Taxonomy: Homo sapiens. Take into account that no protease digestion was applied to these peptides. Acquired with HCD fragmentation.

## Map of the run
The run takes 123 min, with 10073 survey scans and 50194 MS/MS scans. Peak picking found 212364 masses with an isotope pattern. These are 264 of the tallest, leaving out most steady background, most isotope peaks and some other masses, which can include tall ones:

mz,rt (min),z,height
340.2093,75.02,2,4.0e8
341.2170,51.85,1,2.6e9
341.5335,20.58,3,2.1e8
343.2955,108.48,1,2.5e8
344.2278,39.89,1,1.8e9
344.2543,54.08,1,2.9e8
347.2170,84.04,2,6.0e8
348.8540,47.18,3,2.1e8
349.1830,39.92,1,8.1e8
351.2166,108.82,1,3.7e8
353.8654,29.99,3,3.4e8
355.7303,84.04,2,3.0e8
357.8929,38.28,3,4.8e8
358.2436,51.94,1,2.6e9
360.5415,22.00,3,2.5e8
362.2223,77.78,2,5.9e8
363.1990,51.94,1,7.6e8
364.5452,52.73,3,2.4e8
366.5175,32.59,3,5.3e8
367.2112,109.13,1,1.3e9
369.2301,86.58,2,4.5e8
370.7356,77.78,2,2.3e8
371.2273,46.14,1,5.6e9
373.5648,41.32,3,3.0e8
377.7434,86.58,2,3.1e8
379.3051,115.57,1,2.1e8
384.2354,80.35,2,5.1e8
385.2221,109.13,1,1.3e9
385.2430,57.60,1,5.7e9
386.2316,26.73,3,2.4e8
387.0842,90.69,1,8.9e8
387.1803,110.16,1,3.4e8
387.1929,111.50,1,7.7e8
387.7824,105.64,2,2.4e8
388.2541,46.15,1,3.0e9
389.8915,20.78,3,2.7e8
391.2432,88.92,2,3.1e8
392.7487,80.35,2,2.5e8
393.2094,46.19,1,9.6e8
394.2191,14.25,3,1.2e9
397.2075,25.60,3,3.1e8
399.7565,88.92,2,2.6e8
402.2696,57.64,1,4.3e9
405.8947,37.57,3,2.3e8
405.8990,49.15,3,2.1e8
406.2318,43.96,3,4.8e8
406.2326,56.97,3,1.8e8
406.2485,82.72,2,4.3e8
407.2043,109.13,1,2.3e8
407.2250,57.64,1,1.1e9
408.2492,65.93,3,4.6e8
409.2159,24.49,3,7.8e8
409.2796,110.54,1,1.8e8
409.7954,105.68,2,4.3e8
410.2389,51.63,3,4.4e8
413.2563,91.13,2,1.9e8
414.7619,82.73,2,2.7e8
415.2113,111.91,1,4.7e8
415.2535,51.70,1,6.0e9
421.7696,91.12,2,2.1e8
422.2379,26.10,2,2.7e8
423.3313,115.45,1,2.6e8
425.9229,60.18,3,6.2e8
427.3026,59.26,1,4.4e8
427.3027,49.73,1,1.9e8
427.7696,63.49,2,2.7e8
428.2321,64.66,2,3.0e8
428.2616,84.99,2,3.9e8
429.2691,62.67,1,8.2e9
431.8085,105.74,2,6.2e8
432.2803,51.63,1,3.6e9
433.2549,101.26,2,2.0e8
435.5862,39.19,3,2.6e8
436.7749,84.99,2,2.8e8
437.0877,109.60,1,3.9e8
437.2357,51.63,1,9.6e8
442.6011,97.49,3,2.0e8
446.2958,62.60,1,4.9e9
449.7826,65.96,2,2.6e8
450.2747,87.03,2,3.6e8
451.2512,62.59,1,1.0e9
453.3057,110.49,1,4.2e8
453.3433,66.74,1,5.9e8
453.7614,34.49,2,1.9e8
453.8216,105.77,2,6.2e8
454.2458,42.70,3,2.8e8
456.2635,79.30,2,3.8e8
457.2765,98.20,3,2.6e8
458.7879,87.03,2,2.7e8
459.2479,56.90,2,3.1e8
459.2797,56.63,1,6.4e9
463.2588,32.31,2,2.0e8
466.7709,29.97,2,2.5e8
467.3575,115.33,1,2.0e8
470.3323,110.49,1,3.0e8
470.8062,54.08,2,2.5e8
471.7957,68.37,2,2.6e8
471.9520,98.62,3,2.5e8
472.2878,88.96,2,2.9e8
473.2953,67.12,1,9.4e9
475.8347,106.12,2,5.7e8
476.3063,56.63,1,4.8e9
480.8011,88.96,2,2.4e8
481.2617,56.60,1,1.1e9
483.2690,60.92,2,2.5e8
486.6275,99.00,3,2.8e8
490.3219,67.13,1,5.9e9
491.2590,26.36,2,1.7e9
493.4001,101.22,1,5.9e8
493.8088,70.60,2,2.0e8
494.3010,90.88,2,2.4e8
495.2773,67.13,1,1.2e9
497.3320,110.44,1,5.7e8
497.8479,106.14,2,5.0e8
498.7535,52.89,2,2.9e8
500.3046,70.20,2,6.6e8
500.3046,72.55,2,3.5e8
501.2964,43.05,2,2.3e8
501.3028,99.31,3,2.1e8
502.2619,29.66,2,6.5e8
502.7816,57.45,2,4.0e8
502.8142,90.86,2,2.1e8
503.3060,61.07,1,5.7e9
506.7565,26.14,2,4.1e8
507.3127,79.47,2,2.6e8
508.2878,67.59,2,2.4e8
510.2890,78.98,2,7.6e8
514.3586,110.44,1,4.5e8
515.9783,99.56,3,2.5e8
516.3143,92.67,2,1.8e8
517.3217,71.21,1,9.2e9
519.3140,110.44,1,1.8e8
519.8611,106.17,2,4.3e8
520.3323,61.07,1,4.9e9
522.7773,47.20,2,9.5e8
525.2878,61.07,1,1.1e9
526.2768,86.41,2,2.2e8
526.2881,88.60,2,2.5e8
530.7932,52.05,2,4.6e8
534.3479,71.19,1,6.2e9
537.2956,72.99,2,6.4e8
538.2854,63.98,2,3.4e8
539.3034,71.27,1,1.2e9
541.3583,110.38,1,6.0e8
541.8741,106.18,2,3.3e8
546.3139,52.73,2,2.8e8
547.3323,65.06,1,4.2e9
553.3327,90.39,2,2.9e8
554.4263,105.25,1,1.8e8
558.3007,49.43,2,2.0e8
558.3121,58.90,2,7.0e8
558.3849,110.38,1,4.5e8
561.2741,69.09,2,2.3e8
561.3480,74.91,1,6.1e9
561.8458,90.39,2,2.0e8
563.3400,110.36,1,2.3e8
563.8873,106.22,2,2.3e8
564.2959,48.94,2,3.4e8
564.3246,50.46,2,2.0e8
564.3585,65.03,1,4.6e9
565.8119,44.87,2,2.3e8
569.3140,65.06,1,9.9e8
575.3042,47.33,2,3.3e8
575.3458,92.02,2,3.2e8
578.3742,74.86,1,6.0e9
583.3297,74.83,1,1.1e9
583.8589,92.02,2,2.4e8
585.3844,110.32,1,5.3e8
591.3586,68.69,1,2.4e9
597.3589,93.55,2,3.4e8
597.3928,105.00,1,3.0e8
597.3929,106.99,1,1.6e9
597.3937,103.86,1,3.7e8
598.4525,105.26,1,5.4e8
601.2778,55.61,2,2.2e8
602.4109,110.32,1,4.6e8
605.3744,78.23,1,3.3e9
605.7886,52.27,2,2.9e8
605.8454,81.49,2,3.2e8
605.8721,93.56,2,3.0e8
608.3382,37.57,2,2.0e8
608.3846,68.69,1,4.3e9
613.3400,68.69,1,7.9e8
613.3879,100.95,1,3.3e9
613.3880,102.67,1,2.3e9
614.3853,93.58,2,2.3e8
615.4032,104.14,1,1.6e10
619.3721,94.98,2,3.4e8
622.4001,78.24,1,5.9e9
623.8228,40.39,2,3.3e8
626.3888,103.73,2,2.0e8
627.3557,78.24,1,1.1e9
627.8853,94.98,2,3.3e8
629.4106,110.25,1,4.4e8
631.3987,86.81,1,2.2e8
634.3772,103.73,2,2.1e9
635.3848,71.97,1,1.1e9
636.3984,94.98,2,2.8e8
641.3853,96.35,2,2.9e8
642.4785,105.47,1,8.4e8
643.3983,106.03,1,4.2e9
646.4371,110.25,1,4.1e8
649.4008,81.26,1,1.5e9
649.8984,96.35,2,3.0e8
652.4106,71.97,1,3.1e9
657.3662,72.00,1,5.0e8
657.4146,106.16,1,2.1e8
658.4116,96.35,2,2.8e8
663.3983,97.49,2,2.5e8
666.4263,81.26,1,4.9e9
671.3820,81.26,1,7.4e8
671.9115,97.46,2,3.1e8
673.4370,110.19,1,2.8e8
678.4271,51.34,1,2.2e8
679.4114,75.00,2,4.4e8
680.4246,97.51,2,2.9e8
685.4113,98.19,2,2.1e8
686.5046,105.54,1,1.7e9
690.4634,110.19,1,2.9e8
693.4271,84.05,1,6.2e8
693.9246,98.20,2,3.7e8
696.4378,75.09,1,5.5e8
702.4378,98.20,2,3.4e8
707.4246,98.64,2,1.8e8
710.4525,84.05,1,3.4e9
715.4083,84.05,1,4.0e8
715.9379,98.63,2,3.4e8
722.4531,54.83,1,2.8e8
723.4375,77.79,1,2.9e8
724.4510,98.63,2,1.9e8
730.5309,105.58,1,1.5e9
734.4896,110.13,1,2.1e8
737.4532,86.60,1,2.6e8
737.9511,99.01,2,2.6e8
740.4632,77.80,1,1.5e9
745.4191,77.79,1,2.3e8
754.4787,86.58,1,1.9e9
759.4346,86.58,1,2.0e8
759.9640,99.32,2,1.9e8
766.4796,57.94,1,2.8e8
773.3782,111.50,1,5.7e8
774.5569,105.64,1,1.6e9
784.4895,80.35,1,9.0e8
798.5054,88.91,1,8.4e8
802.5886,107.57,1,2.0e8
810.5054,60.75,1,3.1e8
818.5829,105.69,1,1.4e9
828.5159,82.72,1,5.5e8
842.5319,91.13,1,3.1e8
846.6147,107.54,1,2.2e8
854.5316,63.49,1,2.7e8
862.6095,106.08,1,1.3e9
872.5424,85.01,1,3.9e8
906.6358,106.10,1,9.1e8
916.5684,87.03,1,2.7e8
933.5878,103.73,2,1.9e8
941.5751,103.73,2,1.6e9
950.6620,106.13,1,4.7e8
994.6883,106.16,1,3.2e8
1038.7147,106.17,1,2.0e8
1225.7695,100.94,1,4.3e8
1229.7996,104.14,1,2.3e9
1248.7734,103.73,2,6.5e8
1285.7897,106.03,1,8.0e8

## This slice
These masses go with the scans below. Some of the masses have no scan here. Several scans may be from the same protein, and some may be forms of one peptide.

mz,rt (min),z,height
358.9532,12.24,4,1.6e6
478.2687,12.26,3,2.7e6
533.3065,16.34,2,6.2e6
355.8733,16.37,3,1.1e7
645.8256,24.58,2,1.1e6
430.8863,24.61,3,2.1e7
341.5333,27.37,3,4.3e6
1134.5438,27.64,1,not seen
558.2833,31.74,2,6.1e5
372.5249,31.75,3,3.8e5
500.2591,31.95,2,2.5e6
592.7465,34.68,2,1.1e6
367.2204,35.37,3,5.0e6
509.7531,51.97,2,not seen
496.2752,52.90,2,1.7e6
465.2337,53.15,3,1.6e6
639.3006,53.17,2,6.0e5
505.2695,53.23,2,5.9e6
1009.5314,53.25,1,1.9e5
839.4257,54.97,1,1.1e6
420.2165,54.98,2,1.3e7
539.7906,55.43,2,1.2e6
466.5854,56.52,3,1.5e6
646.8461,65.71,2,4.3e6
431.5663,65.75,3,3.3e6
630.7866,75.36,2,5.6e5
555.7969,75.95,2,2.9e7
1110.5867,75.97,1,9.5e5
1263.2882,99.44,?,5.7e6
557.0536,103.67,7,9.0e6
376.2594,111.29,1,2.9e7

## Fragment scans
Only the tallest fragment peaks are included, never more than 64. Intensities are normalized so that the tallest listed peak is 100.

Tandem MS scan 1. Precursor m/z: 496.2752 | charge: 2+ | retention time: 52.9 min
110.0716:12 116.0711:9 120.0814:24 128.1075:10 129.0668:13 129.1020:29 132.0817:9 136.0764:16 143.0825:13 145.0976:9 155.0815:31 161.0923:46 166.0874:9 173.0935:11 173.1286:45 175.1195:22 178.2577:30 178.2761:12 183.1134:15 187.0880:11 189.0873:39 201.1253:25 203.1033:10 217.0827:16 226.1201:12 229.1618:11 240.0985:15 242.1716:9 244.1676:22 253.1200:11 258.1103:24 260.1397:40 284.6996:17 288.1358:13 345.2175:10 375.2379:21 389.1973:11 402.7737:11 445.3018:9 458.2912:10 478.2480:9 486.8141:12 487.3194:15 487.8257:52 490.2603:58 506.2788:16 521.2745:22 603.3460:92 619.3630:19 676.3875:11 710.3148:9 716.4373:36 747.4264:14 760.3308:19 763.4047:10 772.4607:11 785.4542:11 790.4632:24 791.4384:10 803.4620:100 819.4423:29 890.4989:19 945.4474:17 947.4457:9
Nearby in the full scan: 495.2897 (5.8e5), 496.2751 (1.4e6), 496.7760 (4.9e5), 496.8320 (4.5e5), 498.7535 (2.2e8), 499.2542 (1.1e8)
Assignment: TSSLIDTVR
Certainty: 0.99
Protein: 5-aminolevulinate synthase, non-specific, mitochondrial (ALAS1, P13196)
Assignments: y1 (175.12), y3 (375.24), y4 (490.26), y5 (603.35), y6 (716.44), y7 (803.46), y8 (890.50), b2 (189.09), b4 (389.20), y7-H2O (785.45), b3-H2O (258.11), a2 (161.09)

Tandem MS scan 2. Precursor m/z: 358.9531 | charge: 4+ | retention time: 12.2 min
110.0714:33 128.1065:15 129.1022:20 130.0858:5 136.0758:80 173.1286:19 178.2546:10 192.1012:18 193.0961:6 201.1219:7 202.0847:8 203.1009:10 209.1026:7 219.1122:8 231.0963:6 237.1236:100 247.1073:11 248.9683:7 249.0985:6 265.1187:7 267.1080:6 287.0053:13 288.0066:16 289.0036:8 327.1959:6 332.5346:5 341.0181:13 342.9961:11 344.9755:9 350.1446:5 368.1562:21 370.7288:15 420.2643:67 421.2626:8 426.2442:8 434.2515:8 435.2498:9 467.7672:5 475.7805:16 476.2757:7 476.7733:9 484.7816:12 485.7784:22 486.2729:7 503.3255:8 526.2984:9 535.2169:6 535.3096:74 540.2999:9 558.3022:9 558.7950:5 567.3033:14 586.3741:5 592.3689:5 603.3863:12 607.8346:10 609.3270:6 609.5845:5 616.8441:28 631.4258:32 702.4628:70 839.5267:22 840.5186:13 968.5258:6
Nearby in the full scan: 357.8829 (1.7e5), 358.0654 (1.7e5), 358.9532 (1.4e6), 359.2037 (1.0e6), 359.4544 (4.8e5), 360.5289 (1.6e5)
Assignment: VTYTEHAKRKTV
Certainty: 0.99
Protein: Histone H4 (H4C1, P62805)
Assignments: y4 (503.33), y5 (631.43), y6 (702.46), y7 (839.53), y7++ (420.26), y8++ (484.78), y9++ (535.31), y10++ (616.84), b2 (201.12), b10++ (607.83), y8-H2O++ (475.78), y8-NH3++ (476.28), y9-H2O++ (526.30), a2 (173.13), int TE-CO (203.10), int HA (209.10), int TE (231.10), int TY-CO (237.12), int TY-H2O (247.11), int EH-H2O (249.10), int TY (265.12), int EH (267.11), int TEH-H2O (350.14), int TEH (368.16), immonium H (110.07), immonium Y (136.08)

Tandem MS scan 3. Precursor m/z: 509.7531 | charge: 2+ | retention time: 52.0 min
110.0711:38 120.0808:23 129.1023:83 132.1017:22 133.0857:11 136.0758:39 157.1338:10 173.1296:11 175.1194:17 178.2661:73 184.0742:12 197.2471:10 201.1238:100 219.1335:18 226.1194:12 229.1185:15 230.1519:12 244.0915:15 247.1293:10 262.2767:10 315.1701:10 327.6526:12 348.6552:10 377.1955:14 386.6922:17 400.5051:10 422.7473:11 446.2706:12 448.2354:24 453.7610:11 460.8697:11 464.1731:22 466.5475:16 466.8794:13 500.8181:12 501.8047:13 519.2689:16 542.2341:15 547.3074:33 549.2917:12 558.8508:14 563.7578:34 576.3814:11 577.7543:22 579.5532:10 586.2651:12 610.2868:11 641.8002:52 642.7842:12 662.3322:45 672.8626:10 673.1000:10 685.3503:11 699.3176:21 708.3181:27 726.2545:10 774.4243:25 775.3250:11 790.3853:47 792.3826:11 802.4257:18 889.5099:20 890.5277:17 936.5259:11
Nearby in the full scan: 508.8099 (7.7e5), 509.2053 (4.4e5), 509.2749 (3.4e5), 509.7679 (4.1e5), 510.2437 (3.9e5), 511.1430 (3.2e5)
Assignment: DIQDVAVCR
Certainty: 0.99
Protein: BLOC-2 complex member HPS5 (HPS5, Q9UPZ3)
Assignments: y1 (175.12), y3 (377.20), y4 (448.24), y5 (547.31), y6 (662.33), y7 (790.39), b2 (229.12), y7-H2O++ (386.69), a2 (201.12)

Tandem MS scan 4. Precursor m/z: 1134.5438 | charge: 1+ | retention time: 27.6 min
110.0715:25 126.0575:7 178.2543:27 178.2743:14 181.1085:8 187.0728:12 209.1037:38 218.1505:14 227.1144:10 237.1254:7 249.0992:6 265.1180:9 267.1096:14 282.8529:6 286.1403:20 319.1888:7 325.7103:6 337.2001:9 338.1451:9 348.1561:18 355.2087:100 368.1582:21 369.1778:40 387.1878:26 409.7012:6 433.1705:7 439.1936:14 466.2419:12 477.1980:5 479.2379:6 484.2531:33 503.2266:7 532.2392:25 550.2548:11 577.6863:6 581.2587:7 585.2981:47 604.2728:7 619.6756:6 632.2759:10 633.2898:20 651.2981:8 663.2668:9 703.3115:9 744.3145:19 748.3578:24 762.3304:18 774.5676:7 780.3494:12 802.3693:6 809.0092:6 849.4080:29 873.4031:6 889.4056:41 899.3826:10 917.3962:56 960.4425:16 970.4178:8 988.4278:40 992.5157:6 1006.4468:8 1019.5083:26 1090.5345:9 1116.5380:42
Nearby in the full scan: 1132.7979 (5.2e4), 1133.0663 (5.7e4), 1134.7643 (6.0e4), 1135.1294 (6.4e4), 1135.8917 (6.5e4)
Assignment: DAVTYTEHAK
Certainty: 0.99
Protein: Histone H4 (H4C1, P62805)
Assignments: y2 (218.15), y3 (355.21), y4 (484.25), y5 (585.30), y6 (748.36), y7 (849.41), y9 (1019.51), b2 (187.07), b3 (286.14), b4 (387.19), b5 (550.25), b6 (651.30), b7 (780.35), b8 (917.40), b9 (988.43), y3-H2O (337.20), y4-H2O (466.24), b5-H2O (532.24), b6-H2O (633.29), b7-H2O (762.33), b8-H2O (899.38), b9-H2O (970.42), a8 (889.41), a9 (960.44), prec-H2O (1116.54), int HA-CO (181.11), int HA (209.10), int TY-CO (237.13), int EH-H2O (249.10), int TY (265.12), int EH (267.11), int EHA (338.15), int TEH (368.16), int TEHA (439.19), immonium H (110.07)

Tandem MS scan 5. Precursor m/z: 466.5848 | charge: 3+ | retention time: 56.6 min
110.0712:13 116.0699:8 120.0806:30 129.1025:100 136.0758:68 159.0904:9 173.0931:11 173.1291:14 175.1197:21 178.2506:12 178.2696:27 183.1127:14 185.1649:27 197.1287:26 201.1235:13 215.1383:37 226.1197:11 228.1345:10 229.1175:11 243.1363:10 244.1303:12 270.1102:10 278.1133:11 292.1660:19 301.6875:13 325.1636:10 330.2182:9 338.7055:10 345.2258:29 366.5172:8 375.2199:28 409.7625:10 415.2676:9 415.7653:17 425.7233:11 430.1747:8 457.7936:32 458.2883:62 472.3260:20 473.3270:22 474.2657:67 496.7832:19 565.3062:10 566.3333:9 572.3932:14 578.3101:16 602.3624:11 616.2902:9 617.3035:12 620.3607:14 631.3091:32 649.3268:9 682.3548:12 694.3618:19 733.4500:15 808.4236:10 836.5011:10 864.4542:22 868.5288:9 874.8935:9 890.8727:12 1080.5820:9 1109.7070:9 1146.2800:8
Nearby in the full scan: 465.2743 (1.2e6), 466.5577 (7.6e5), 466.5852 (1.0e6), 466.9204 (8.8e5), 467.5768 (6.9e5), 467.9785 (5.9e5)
Assignment: ELYKDFKELGR
Certainty: 0.99
Protein: HBS1-like protein (HBS1L, Q9Y450)
Assignments: y1 (175.12), y3 (345.23), y4 (474.27), y5 (602.36), y5++ (301.69), y6++ (375.22), y7 (864.45), y8++ (496.78), y9++ (578.31), b2 (243.14), b5 (649.33), b5++ (325.16), b5-H2O (631.31), a2 (215.14), immonium F (120.08), immonium Y (136.08)

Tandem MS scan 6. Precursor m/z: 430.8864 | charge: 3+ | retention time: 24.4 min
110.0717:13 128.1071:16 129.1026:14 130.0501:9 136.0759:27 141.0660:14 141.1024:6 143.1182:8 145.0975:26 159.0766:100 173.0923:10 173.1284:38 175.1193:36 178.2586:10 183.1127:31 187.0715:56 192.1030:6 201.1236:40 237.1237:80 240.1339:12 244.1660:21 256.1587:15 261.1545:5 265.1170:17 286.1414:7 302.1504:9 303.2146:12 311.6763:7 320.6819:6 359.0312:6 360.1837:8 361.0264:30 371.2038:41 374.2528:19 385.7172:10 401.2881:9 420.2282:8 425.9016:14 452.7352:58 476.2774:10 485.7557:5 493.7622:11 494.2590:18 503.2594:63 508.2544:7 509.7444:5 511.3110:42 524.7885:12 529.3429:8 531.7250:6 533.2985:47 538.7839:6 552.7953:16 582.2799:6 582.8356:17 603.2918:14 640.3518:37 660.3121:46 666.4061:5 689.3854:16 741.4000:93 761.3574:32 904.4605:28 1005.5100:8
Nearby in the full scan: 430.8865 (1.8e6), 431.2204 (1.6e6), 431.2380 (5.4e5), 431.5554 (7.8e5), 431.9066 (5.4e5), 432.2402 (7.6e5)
Against scan 4, this peptide measures about 156.10 Da heavier. Recurring here: scan 4's b2 and b3. Moved by the same mass: that scan's y2 to 374.25 (y3 here), y3 to 511.31 (y4 here), y4 to 640.35 (y5 here), y5 to 741.40 (y6 here), y6 to 904.46 (y7 here).
Assignment: DAVTYTEHAKR
Certainty: 0.99
Protein: Histone H4 (H4C1, P62805)
Assignments: y1 (175.12), y2 (303.21), y3 (374.25), y4 (511.31), y4++ (256.16), y5 (640.35), y5++ (320.68), y6 (741.40), y6++ (371.20), y7 (904.46), y7++ (452.74), y8 (1005.51), y8++ (503.26), y9++ (552.80), b2 (187.07), b3 (286.14), y5-H2O++ (311.68), y8-H2O++ (494.26), a2 (159.08), int TY-CO (237.12), int TY (265.12), immonium H (110.07), immonium Y (136.08)
Probably mixed in: VTGPNMGGK [z=2] - b2 (201.12), y3 (261.15), y6 (603.29), y7 (660.31), y8 (761.36)

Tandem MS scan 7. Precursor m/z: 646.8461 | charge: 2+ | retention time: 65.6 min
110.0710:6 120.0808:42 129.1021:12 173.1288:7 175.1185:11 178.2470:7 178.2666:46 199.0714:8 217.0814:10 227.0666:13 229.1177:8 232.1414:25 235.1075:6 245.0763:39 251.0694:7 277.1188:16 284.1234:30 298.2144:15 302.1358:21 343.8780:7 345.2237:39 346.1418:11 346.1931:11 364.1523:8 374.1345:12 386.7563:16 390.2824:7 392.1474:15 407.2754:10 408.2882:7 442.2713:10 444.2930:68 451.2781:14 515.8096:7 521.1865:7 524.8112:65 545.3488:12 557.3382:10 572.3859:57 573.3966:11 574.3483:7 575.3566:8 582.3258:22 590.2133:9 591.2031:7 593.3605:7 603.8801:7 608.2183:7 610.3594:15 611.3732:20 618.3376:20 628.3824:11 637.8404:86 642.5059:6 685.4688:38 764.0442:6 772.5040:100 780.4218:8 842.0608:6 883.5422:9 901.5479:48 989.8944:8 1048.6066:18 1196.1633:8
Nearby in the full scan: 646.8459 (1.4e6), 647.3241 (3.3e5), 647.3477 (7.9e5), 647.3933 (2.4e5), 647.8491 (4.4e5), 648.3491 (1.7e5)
Assignment: EDFESLKVIGR
Certainty: 0.99
Protein: Serine/threonine-protein kinase 38 (STK38, Q15208)
Assignments: y1 (175.12), y2 (232.14), y3 (345.22), y4 (444.29), y5 (572.39), y6 (685.47), y7 (772.50), y7++ (386.76), y8 (901.55), y8++ (451.28), y9 (1048.61), y9++ (524.81), y10++ (582.33), b2 (245.08), b3 (392.15), b4 (521.19), b5 (608.22), y8-H2O (883.54), y8-H2O++ (442.27), y9-H2O++ (515.81), b2-H2O (227.07), b3-H2O (374.13), b5-H2O (590.21), a2 (217.08), a3 (364.15), prec-H2O++ (637.84), int FE (277.12), immonium F (120.08)

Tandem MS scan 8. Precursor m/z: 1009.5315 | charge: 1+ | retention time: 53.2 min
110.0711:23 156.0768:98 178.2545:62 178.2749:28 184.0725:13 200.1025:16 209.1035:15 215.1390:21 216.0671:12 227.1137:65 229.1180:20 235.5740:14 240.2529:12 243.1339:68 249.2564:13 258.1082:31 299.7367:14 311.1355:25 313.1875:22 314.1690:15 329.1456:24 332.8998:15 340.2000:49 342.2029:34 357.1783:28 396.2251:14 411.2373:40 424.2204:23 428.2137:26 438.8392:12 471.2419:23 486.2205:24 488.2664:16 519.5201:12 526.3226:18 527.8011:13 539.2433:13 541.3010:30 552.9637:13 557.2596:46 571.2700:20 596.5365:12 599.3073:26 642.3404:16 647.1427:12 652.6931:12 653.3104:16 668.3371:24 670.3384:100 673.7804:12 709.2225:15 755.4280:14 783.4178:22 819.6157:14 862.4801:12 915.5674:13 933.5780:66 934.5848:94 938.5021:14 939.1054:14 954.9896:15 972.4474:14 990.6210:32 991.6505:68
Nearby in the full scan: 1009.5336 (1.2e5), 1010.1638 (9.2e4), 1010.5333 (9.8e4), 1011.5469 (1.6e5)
Assignment: IEVEQALAH
Certainty: 0.99
Protein: Mitogen-activated protein kinase 1 (MAPK1, P28482)
Assignments: y1 (156.08), y2 (227.11), y3 (340.20), y4 (411.24), y6 (668.34), b2 (243.13), b3 (342.20), b4 (471.24), b5 (599.31), b6 (670.34), b7 (783.42), y2-H2O (209.10), b6-NH3 (653.31), a2 (215.14), a7 (755.43), int EQA-H2O (311.14), int QAL (313.19), int EQA (329.15), int VEQ (357.18), int VEQA (428.21), int EVEQ (486.22), immonium H (110.07)

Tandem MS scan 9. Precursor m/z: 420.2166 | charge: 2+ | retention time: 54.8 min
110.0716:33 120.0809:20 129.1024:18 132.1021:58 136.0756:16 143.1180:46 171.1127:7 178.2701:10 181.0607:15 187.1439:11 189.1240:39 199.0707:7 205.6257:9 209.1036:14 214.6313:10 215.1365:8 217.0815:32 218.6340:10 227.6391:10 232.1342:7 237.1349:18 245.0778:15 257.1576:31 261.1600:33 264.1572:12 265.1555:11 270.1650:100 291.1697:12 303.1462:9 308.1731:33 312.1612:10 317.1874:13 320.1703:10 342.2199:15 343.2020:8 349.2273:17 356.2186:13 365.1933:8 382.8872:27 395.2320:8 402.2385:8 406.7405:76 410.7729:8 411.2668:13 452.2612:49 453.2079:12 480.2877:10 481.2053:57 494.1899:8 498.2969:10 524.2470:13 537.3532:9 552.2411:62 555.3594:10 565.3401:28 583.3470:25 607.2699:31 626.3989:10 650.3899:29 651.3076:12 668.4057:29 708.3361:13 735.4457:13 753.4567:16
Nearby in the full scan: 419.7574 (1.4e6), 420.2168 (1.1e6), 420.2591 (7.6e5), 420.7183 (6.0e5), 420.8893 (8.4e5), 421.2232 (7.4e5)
Assignment: DEVHAVGL
Certainty: 0.98
Protein: 5-aminolevulinate synthase, non-specific, mitochondrial (ALAS1, P13196) (or a close relative)
Assignments: y1 (132.10), y2 (189.12), b2 (245.08), b4 (481.21), b5 (552.24), b6 (651.31), b7 (708.34), y2-H2O (171.11), a2 (217.08), a4 (453.21), a5 (524.25), int VHA (308.17), int HAVG (365.19), immonium H (110.07)

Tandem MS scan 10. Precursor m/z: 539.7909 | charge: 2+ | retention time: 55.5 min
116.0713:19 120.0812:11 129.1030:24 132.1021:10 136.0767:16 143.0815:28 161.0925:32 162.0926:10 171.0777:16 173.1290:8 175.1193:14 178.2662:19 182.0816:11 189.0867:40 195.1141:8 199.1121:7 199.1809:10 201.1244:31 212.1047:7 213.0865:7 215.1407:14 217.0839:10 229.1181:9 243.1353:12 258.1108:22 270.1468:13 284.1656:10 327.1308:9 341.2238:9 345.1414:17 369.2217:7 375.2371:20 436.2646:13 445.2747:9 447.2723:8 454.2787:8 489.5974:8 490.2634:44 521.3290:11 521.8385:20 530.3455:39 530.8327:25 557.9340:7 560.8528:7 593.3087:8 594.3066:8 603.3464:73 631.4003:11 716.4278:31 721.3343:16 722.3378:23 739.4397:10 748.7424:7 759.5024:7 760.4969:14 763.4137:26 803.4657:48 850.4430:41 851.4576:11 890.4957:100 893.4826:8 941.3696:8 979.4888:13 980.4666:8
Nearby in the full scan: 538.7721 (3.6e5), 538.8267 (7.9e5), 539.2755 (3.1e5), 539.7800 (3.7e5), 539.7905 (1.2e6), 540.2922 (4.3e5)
Compared with scan 1, the neutral mass is about 87.03 Da heavier. Shared peaks include scan 1's y1, y3, y4, y5, y6, y7 and y8.
Assignment: STSSLIDTVR
Certainty: 0.99
Protein: 5-aminolevulinate synthase, non-specific, mitochondrial (ALAS1, P13196)
Assignments: y1 (175.12), y3 (375.24), y4 (490.26), y5 (603.35), y6 (716.43), y7 (803.47), y8 (890.50), b2 (189.09), b2-H2O (171.08), b3-H2O (258.11), b4-H2O (345.14), a2 (161.09)

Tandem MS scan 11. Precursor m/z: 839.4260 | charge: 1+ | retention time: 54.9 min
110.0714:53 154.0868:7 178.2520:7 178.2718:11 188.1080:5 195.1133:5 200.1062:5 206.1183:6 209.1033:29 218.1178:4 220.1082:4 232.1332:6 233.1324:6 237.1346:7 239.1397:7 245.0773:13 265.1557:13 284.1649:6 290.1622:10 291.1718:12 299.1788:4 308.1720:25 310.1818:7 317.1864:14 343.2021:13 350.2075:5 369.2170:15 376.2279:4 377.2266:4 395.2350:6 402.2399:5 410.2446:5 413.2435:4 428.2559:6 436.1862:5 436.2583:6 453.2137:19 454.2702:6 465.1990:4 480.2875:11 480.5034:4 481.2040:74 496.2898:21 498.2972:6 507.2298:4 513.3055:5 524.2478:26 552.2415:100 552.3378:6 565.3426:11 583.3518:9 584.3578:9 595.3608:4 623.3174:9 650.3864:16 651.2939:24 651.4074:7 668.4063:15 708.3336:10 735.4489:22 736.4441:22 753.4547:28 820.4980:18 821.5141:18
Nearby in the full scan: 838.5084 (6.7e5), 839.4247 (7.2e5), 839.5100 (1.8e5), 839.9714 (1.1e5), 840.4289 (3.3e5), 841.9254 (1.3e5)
Same neutral mass as scan 9, in a different charge state and at about the same time. Recurring here: scan 9's b2, b4, b5 and b7.
Assignment: DEVHAVGL
Certainty: 0.98
Protein: 5-aminolevulinate synthase, non-specific, mitochondrial (ALAS1, P13196) (or a close relative)
Assignments: y5 (496.29), y6 (595.36), b2 (245.08), b4 (481.20), b5 (552.24), b7 (708.33), a4 (453.21), a5 (524.25), int VHA (308.17), immonium H (110.07)

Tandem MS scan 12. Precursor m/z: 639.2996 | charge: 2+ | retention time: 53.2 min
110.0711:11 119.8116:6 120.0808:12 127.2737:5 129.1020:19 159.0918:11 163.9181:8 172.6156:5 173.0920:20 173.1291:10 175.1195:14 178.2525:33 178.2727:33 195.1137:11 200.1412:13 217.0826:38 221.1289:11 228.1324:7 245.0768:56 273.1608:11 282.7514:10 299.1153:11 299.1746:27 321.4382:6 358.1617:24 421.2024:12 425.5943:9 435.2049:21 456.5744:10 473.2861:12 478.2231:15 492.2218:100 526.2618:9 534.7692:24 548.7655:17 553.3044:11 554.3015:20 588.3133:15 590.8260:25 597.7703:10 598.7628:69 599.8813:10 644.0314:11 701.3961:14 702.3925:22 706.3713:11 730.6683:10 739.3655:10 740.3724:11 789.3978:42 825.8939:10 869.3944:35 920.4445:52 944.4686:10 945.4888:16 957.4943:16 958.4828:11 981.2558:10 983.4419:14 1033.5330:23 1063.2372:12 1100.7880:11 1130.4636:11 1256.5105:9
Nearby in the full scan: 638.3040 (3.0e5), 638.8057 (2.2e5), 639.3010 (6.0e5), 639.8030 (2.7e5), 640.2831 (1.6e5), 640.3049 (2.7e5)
Assignment: DELMSRHNIY
Certainty: 0.99
Protein: 5-aminolevulinate synthase, non-specific, mitochondrial (ALAS1, P13196)
Assignments: y6 (789.40), y7 (920.44), y8 (1033.53), b2 (245.08), b3 (358.16), b7 (869.39), b7++ (435.20), b8 (983.44), b8++ (492.22), b9++ (548.77), a2 (217.08), immonium H (110.07)

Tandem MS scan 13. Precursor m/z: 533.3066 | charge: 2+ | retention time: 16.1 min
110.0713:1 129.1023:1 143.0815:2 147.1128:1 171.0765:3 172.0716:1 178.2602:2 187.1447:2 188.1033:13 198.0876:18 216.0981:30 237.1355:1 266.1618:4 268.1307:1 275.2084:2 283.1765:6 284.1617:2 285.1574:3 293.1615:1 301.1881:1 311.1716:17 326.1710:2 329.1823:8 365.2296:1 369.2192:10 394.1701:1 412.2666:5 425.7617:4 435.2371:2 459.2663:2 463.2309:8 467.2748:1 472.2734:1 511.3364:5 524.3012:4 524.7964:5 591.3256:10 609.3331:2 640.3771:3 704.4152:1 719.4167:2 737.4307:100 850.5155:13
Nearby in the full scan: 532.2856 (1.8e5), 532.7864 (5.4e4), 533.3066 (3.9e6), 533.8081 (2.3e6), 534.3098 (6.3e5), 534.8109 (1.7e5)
Assignment: NTIPEVHKK
Certainty: 0.99
Protein: Antizyme inhibitor 1 (AZIN1, O14977)
Assignments: y1 (147.11), y2 (275.21), y3 (412.27), y4 (511.34), y5 (640.38), y6 (737.43), y6++ (369.22), y7 (850.52), y7++ (425.76), b2 (216.10), b3 (329.18), y1-H2O (129.10), y6-H2O (719.42), y8-H2O++ (467.27), b2-H2O (198.09), b3-H2O (311.17), a2 (188.10), a3 (301.19), prec-H2O++ (524.30), prec-NH3++ (524.80), int VH (237.14), int HK (266.16), int PEV (326.17), int VHK (365.23), int PEVH (463.23), int PEVHK (591.33), immonium H (110.07)

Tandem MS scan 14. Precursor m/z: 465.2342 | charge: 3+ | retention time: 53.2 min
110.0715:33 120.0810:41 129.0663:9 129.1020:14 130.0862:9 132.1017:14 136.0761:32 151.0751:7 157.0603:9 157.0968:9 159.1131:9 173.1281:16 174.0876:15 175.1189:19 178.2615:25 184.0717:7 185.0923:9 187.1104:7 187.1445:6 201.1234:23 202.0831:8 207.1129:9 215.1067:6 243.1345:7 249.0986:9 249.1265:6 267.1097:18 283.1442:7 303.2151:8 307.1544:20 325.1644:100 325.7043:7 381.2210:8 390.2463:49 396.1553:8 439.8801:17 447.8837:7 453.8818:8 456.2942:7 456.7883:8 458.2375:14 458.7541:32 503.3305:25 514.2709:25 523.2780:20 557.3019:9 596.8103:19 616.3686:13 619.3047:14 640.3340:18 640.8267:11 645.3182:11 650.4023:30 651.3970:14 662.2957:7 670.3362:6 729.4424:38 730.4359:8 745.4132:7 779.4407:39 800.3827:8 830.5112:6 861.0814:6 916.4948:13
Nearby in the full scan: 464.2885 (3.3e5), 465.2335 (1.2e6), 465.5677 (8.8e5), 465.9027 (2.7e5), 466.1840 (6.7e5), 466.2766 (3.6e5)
Assignment: NSFEHEFLSKR
Certainty: 0.99
Protein: DNA polymerase alpha subunit B (POLA2, Q14181)
Assignments: y1 (175.12), y2 (303.22), y3 (390.25), y4 (503.33), y5 (650.40), y5++ (325.70), y6 (779.44), y7 (916.49), y7++ (458.75), y8++ (523.28), y9++ (596.81), y10++ (640.33), b2 (202.08), y3-NH3++ (187.11), y6-H2O++ (381.22), y8-H2O++ (514.27), b2-H2O (184.07), a2 (174.09), int LS-CO (173.13), int LS (201.12), int EH-H2O (249.10), int EH (267.11), int EHE (396.16), immonium H (110.07), immonium F (120.08)

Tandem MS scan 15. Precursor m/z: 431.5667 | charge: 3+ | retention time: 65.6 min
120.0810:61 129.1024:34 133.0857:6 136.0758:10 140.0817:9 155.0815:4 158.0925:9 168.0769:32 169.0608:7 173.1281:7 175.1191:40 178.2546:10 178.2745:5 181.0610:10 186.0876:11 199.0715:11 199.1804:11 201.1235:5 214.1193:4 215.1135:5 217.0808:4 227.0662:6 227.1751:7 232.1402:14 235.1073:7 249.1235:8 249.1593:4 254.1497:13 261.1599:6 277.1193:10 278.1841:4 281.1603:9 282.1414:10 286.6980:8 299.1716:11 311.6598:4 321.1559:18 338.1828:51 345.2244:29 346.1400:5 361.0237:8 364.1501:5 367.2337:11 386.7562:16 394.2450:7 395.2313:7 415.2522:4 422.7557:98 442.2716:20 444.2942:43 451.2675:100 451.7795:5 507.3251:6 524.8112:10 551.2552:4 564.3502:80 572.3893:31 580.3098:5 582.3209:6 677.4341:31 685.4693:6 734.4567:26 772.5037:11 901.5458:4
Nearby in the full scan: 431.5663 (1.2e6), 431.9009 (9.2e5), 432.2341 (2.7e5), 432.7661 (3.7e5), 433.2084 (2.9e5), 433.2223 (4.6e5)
Same neutral mass as scan 7, in a different charge state and at about the same time. Shared peaks include scan 7's y4, y5, y6, y7, y7++, y8, y9++ and y10++.
Assignment: EDFESLKVIGR
Certainty: 0.99
Protein: Serine/threonine-protein kinase 38 (STK38, Q15208)
Assignments: y1 (175.12), y2 (232.14), y3 (345.22), y4 (444.29), y5 (572.39), y5++ (286.70), y6 (685.47), y7 (772.50), y7++ (386.76), y8 (901.55), y9++ (524.81), y10++ (582.32), y1-NH3 (158.09), y2-NH3 (215.11), y5-NH3++ (278.18), y8-H2O++ (442.27), b2-H2O (227.07), a2 (217.08), a3 (364.15), immonium F (120.08)

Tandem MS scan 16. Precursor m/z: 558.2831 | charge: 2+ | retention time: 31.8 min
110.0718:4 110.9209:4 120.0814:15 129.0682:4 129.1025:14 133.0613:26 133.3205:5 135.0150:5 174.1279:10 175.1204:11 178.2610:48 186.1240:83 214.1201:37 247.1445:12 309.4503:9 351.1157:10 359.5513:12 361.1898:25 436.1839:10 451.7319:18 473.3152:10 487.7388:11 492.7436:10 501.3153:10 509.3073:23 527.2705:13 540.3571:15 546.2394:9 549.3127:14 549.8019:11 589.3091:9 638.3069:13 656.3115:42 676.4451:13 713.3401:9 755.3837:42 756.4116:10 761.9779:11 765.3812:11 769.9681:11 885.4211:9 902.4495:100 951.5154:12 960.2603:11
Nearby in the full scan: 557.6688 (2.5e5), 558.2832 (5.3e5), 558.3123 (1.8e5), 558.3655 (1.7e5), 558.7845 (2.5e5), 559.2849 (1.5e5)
Assignment: NVFVETHNR
Certainty: 0.99
Protein: Histone-lysine N-methyltransferase SETDB2 (SETDB2, Q96T68)
Assignments: y1 (175.12), y4 (527.27), y5 (656.31), y6 (755.38), y7 (902.45), y7++ (451.73), b2 (214.12), b3 (361.19), b5 (589.31), y5-H2O (638.31), y7-NH3 (885.42), y8-NH3++ (492.74), a2 (186.12), int VF (247.14), immonium H (110.07), immonium F (120.08)

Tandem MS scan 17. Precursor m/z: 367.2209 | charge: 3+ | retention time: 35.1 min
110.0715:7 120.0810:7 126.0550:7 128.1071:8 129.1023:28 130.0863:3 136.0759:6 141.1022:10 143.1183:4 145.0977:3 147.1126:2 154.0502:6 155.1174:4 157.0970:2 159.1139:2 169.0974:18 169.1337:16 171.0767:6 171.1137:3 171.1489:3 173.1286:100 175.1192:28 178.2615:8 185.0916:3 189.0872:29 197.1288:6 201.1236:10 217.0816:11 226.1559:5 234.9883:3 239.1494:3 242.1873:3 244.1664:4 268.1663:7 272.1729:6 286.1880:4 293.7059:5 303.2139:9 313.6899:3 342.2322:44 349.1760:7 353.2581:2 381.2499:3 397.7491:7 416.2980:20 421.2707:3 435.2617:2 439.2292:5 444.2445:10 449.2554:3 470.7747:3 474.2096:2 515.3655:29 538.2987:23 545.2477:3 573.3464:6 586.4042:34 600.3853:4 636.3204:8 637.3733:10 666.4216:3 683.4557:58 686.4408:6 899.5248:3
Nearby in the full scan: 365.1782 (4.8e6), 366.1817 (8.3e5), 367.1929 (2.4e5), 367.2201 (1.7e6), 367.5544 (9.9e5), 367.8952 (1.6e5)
Assignment: TVSEPAVIKR
Certainty: 0.99
Protein: HBS1-like protein (HBS1L, Q9Y450)
Assignments: y1 (175.12), y2 (303.21), y3 (416.30), y4 (515.37), y5 (586.40), y5++ (293.71), y6 (683.46), y6++ (342.23), y8 (899.52), b2 (201.12), y2-NH3 (286.19), y7-H2O++ (397.75), a2 (173.13), int PA-CO (141.10), int AV-CO (143.12), int PA (169.10), int AV (171.11), int SE-CO (189.09), int SE (217.08), int IK (242.19), int PAV (268.17), int PAVI (381.25)

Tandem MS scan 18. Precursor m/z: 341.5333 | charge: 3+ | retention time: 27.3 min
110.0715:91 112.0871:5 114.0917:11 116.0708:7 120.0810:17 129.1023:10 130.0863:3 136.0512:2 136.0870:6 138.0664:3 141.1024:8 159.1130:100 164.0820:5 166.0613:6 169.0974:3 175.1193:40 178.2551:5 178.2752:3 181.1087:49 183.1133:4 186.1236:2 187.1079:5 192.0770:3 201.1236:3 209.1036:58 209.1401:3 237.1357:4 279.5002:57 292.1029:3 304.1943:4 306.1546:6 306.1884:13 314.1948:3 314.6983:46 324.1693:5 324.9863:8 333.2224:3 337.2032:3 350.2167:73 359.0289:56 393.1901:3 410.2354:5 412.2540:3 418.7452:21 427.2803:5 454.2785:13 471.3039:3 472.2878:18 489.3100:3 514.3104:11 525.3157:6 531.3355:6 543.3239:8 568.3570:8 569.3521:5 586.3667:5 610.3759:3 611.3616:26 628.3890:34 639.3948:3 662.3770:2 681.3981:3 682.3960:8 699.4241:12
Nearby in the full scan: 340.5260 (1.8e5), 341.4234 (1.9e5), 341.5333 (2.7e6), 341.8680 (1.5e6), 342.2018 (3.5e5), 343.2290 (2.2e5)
Assignment: SVHAPSLRR
Certainty: 0.99
Protein: Aurora kinase B (AURKB, Q96GD4)
Assignments: y1 (175.12), y4 (531.34), y5 (628.39), y5++ (314.70), y6 (699.42), y6++ (350.22), y7++ (418.75), y7+++ (279.50), b2 (187.11), b3 (324.17), y2-NH3 (314.19), y3-NH3 (427.28), y4-NH3 (514.31), y5-H2O (610.38), y5-NH3 (611.36), y5-NH3++ (306.19), y6-NH3 (682.40), y7-NH3++ (410.24), b2-H2O (169.10), b3-H2O (306.15), a2 (159.11), int HA-CO (181.11), int SL-H2O (183.11), int SL (201.12), int HA (209.10), int VH-CO (209.14), int VH (237.14), int HAPS (393.19), int PSLR (454.28), immonium H (110.07), immonium R-NH3 (112.09)

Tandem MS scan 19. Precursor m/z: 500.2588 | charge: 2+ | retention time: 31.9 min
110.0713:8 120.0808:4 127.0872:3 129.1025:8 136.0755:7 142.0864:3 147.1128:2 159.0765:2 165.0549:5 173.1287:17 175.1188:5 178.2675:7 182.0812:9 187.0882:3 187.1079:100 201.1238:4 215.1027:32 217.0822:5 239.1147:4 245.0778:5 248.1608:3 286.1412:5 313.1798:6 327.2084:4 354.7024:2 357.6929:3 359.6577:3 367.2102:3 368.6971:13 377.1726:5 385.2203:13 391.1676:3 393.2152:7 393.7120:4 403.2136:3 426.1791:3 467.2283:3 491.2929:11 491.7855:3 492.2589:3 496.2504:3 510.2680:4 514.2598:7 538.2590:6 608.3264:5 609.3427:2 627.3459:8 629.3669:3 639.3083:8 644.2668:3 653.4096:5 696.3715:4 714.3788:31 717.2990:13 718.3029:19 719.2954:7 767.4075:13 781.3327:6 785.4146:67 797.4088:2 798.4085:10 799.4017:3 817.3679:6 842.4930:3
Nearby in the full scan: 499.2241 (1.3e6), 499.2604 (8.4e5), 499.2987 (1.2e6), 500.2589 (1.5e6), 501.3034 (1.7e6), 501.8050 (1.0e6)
Assignment: DVASLEHTK
Certainty: 0.99
Protein: Ras-related protein Rab-34 (RAB34, Q9BZG1)
Assignments: y1 (147.11), y2 (248.16), y3 (385.22), y4 (514.26), y5 (627.35), y6 (714.38), y6++ (357.69), y7 (785.41), y7++ (393.22), b2 (215.10), b3 (286.14), y1-H2O (129.10), y3-H2O (367.21), y4-H2O (496.25), y6-H2O (696.37), y7-H2O (767.41), a2 (187.11), int AS (159.08), int SL-CO (173.13), int SL (201.12), int HT (239.11), int SLEH (467.23), immonium H (110.07)

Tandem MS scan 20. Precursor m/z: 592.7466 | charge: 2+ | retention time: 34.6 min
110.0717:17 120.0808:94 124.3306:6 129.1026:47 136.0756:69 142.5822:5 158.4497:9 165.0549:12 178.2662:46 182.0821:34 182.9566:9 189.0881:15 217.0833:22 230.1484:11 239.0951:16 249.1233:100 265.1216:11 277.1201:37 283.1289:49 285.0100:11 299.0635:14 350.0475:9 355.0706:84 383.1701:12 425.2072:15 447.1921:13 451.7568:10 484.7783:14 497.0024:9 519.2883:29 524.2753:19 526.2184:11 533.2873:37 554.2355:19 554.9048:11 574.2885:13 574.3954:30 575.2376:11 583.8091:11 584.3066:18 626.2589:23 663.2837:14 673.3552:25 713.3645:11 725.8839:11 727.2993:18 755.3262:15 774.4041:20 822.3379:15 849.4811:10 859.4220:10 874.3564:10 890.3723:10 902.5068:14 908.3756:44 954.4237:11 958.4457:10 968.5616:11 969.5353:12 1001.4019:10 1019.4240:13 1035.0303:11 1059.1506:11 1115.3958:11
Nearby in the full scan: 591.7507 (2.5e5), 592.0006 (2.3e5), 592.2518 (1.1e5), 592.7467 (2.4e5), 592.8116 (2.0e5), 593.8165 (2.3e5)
Assignment: FESASHNETY
Certainty: 0.99
Protein: Aurora kinase B (AURKB, Q96GD4)
Assignments: y1 (182.08), y2 (283.13), y4 (526.22), y5 (663.28), y8 (908.38), b2 (277.12), y2-H2O (265.12), y8-H2O (890.37), y9-H2O (1019.42), b7-H2O (755.33), a2 (249.12), int SASH (383.17), immonium H (110.07), immonium F (120.08), immonium Y (136.08)

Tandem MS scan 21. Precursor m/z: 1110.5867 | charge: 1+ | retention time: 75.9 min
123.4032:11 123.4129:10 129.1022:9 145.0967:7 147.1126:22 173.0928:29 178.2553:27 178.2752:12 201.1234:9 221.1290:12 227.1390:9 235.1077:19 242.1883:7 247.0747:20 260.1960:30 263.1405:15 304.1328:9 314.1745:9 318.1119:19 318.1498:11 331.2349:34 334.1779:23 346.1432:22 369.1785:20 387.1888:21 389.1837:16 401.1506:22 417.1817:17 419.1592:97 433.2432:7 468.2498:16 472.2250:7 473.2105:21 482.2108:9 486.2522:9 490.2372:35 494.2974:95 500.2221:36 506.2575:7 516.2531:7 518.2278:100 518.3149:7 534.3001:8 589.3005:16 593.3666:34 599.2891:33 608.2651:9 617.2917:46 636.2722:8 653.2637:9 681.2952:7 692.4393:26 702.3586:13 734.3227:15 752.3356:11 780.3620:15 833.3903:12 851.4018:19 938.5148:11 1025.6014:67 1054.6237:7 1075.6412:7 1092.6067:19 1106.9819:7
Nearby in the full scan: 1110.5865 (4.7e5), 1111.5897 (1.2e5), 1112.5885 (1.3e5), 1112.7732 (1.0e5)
Assignment: TAMDVVYALK
Certainty: 0.99
Protein: Histone H4 (H4C1, P62805)
Assignments: y1 (147.11), y2 (260.20), y3 (331.23), y4 (494.30), y5 (593.37), y6 (692.44), y8 (938.51), b2 (173.09), b3 (304.13), b4 (419.16), b5 (518.23), b6 (617.29), b7 (780.36), b8 (851.40), y1-H2O (129.10), y2-H2O (242.19), b5-H2O (500.22), b6-H2O (599.29), b8-H2O (833.39), a2 (145.10), a5 (490.24), a6 (589.30), int YA (235.11), int MD (247.07), int VY (263.14), int AMD (318.11), int VYA (334.18), int MDV (346.14), int AMDV (417.18), int VVYA (433.24)

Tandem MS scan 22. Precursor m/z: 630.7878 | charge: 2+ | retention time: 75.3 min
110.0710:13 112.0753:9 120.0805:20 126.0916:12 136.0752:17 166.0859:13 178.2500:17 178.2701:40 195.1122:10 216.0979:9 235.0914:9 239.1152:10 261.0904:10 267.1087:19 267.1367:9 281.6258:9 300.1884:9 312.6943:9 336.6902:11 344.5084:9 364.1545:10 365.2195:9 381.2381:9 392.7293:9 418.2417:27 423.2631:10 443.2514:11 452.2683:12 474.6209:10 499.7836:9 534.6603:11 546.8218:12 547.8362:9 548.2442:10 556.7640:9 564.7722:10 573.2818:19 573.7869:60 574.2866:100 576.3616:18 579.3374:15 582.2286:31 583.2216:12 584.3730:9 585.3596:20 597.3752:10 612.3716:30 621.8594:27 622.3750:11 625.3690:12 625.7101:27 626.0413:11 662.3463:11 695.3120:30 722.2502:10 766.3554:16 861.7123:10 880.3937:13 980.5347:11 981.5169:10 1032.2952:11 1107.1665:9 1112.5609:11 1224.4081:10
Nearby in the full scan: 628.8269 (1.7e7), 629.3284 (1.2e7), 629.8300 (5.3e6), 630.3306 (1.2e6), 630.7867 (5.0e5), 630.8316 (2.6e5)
Assignment: HEWEIANNTF
Certainty: 0.99
Protein: N-acetylglucosamine-1-phosphotransferase subunit gamma (GNPTG, Q9UJJ9)
Assignments: y1 (166.09), y2 (267.14), b2 (267.11), b4 (582.23), b5 (695.31), b6 (766.36), b7 (880.39), b9++ (548.24), y3-NH3 (364.15), a2 (239.12), immonium H (110.07), immonium F (120.08)

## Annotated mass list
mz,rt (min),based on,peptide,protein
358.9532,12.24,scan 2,VTYTEHAKRKTV,H4C1
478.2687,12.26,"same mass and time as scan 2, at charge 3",VTYTEHAKRKTV,H4C1
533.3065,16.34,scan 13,NTIPEVHKK,AZIN1
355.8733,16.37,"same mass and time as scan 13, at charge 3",NTIPEVHKK,AZIN1
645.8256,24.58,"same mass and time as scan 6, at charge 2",DAVTYTEHAKR,H4C1
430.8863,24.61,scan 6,DAVTYTEHAKR,H4C1
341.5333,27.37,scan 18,SVHAPSLRR,AURKB
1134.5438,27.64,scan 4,DAVTYTEHAK,H4C1
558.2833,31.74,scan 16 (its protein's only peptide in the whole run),NVFVETHNR,SETDB2 (rests on one peptide)
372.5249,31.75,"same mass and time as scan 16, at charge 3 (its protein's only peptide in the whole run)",NVFVETHNR,SETDB2 (rests on one peptide)
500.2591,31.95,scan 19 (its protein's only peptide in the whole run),DVASLEHTK,RAB34 (rests on one peptide)
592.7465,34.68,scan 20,FESASHNETY,AURKB
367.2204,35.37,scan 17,TVSEPAVIKR,HBS1L
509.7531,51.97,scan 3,DIQDVAVCR,HPS5
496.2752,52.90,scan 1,TSSLIDTVR,ALAS1
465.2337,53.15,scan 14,NSFEHEFLSKR,POLA2
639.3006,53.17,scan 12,DELMSRHNIY,ALAS1
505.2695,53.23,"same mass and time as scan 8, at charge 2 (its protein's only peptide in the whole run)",IEVEQALAH,MAPK1 (rests on one peptide)
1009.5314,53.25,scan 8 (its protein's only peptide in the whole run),IEVEQALAH,MAPK1 (rests on one peptide)
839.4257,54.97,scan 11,DEVHAVGL,ALAS1 (or a close relative)
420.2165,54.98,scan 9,DEVHAVGL,ALAS1 (or a close relative)
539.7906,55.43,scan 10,STSSLIDTVR,ALAS1
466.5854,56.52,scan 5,ELYKDFKELGR,HBS1L
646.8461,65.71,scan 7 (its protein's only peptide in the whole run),EDFESLKVIGR,STK38 (rests on one peptide)
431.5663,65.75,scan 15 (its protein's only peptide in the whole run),EDFESLKVIGR,STK38 (rests on one peptide)
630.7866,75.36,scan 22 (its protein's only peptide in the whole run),HEWEIANNTF,GNPTG (rests on one peptide)
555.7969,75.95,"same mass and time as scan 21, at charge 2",TAMDVVYALK,H4C1
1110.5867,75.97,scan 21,TAMDVVYALK,H4C1
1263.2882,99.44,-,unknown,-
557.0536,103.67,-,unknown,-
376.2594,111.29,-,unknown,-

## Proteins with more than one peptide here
- Scans 1, 9, 10, 11 and 12: 4 peptides of 5-aminolevulinate synthase, non-specific, mitochondrial (ALAS1, P13196). These scans cover residues 411-418, 456-465 and 545-554 of its 640 residues. 1 of the peptides could also come from a close relative.
- Scans 2, 4, 6 and 21: 4 peptides of Histone H4 (H4C1, P62805). These scans cover residues 69-92 of its 103 residues.
- Scans 5 and 17: 2 peptides of HBS1-like protein (HBS1L, Q9Y450). These scans cover residues 606-615 and 654-664 of its 684 residues.
- Scans 18 and 20: 2 peptides of Aurora kinase B (AURKB, Q96GD4). These scans cover residues 222-230 and 273-282 of its 344 residues.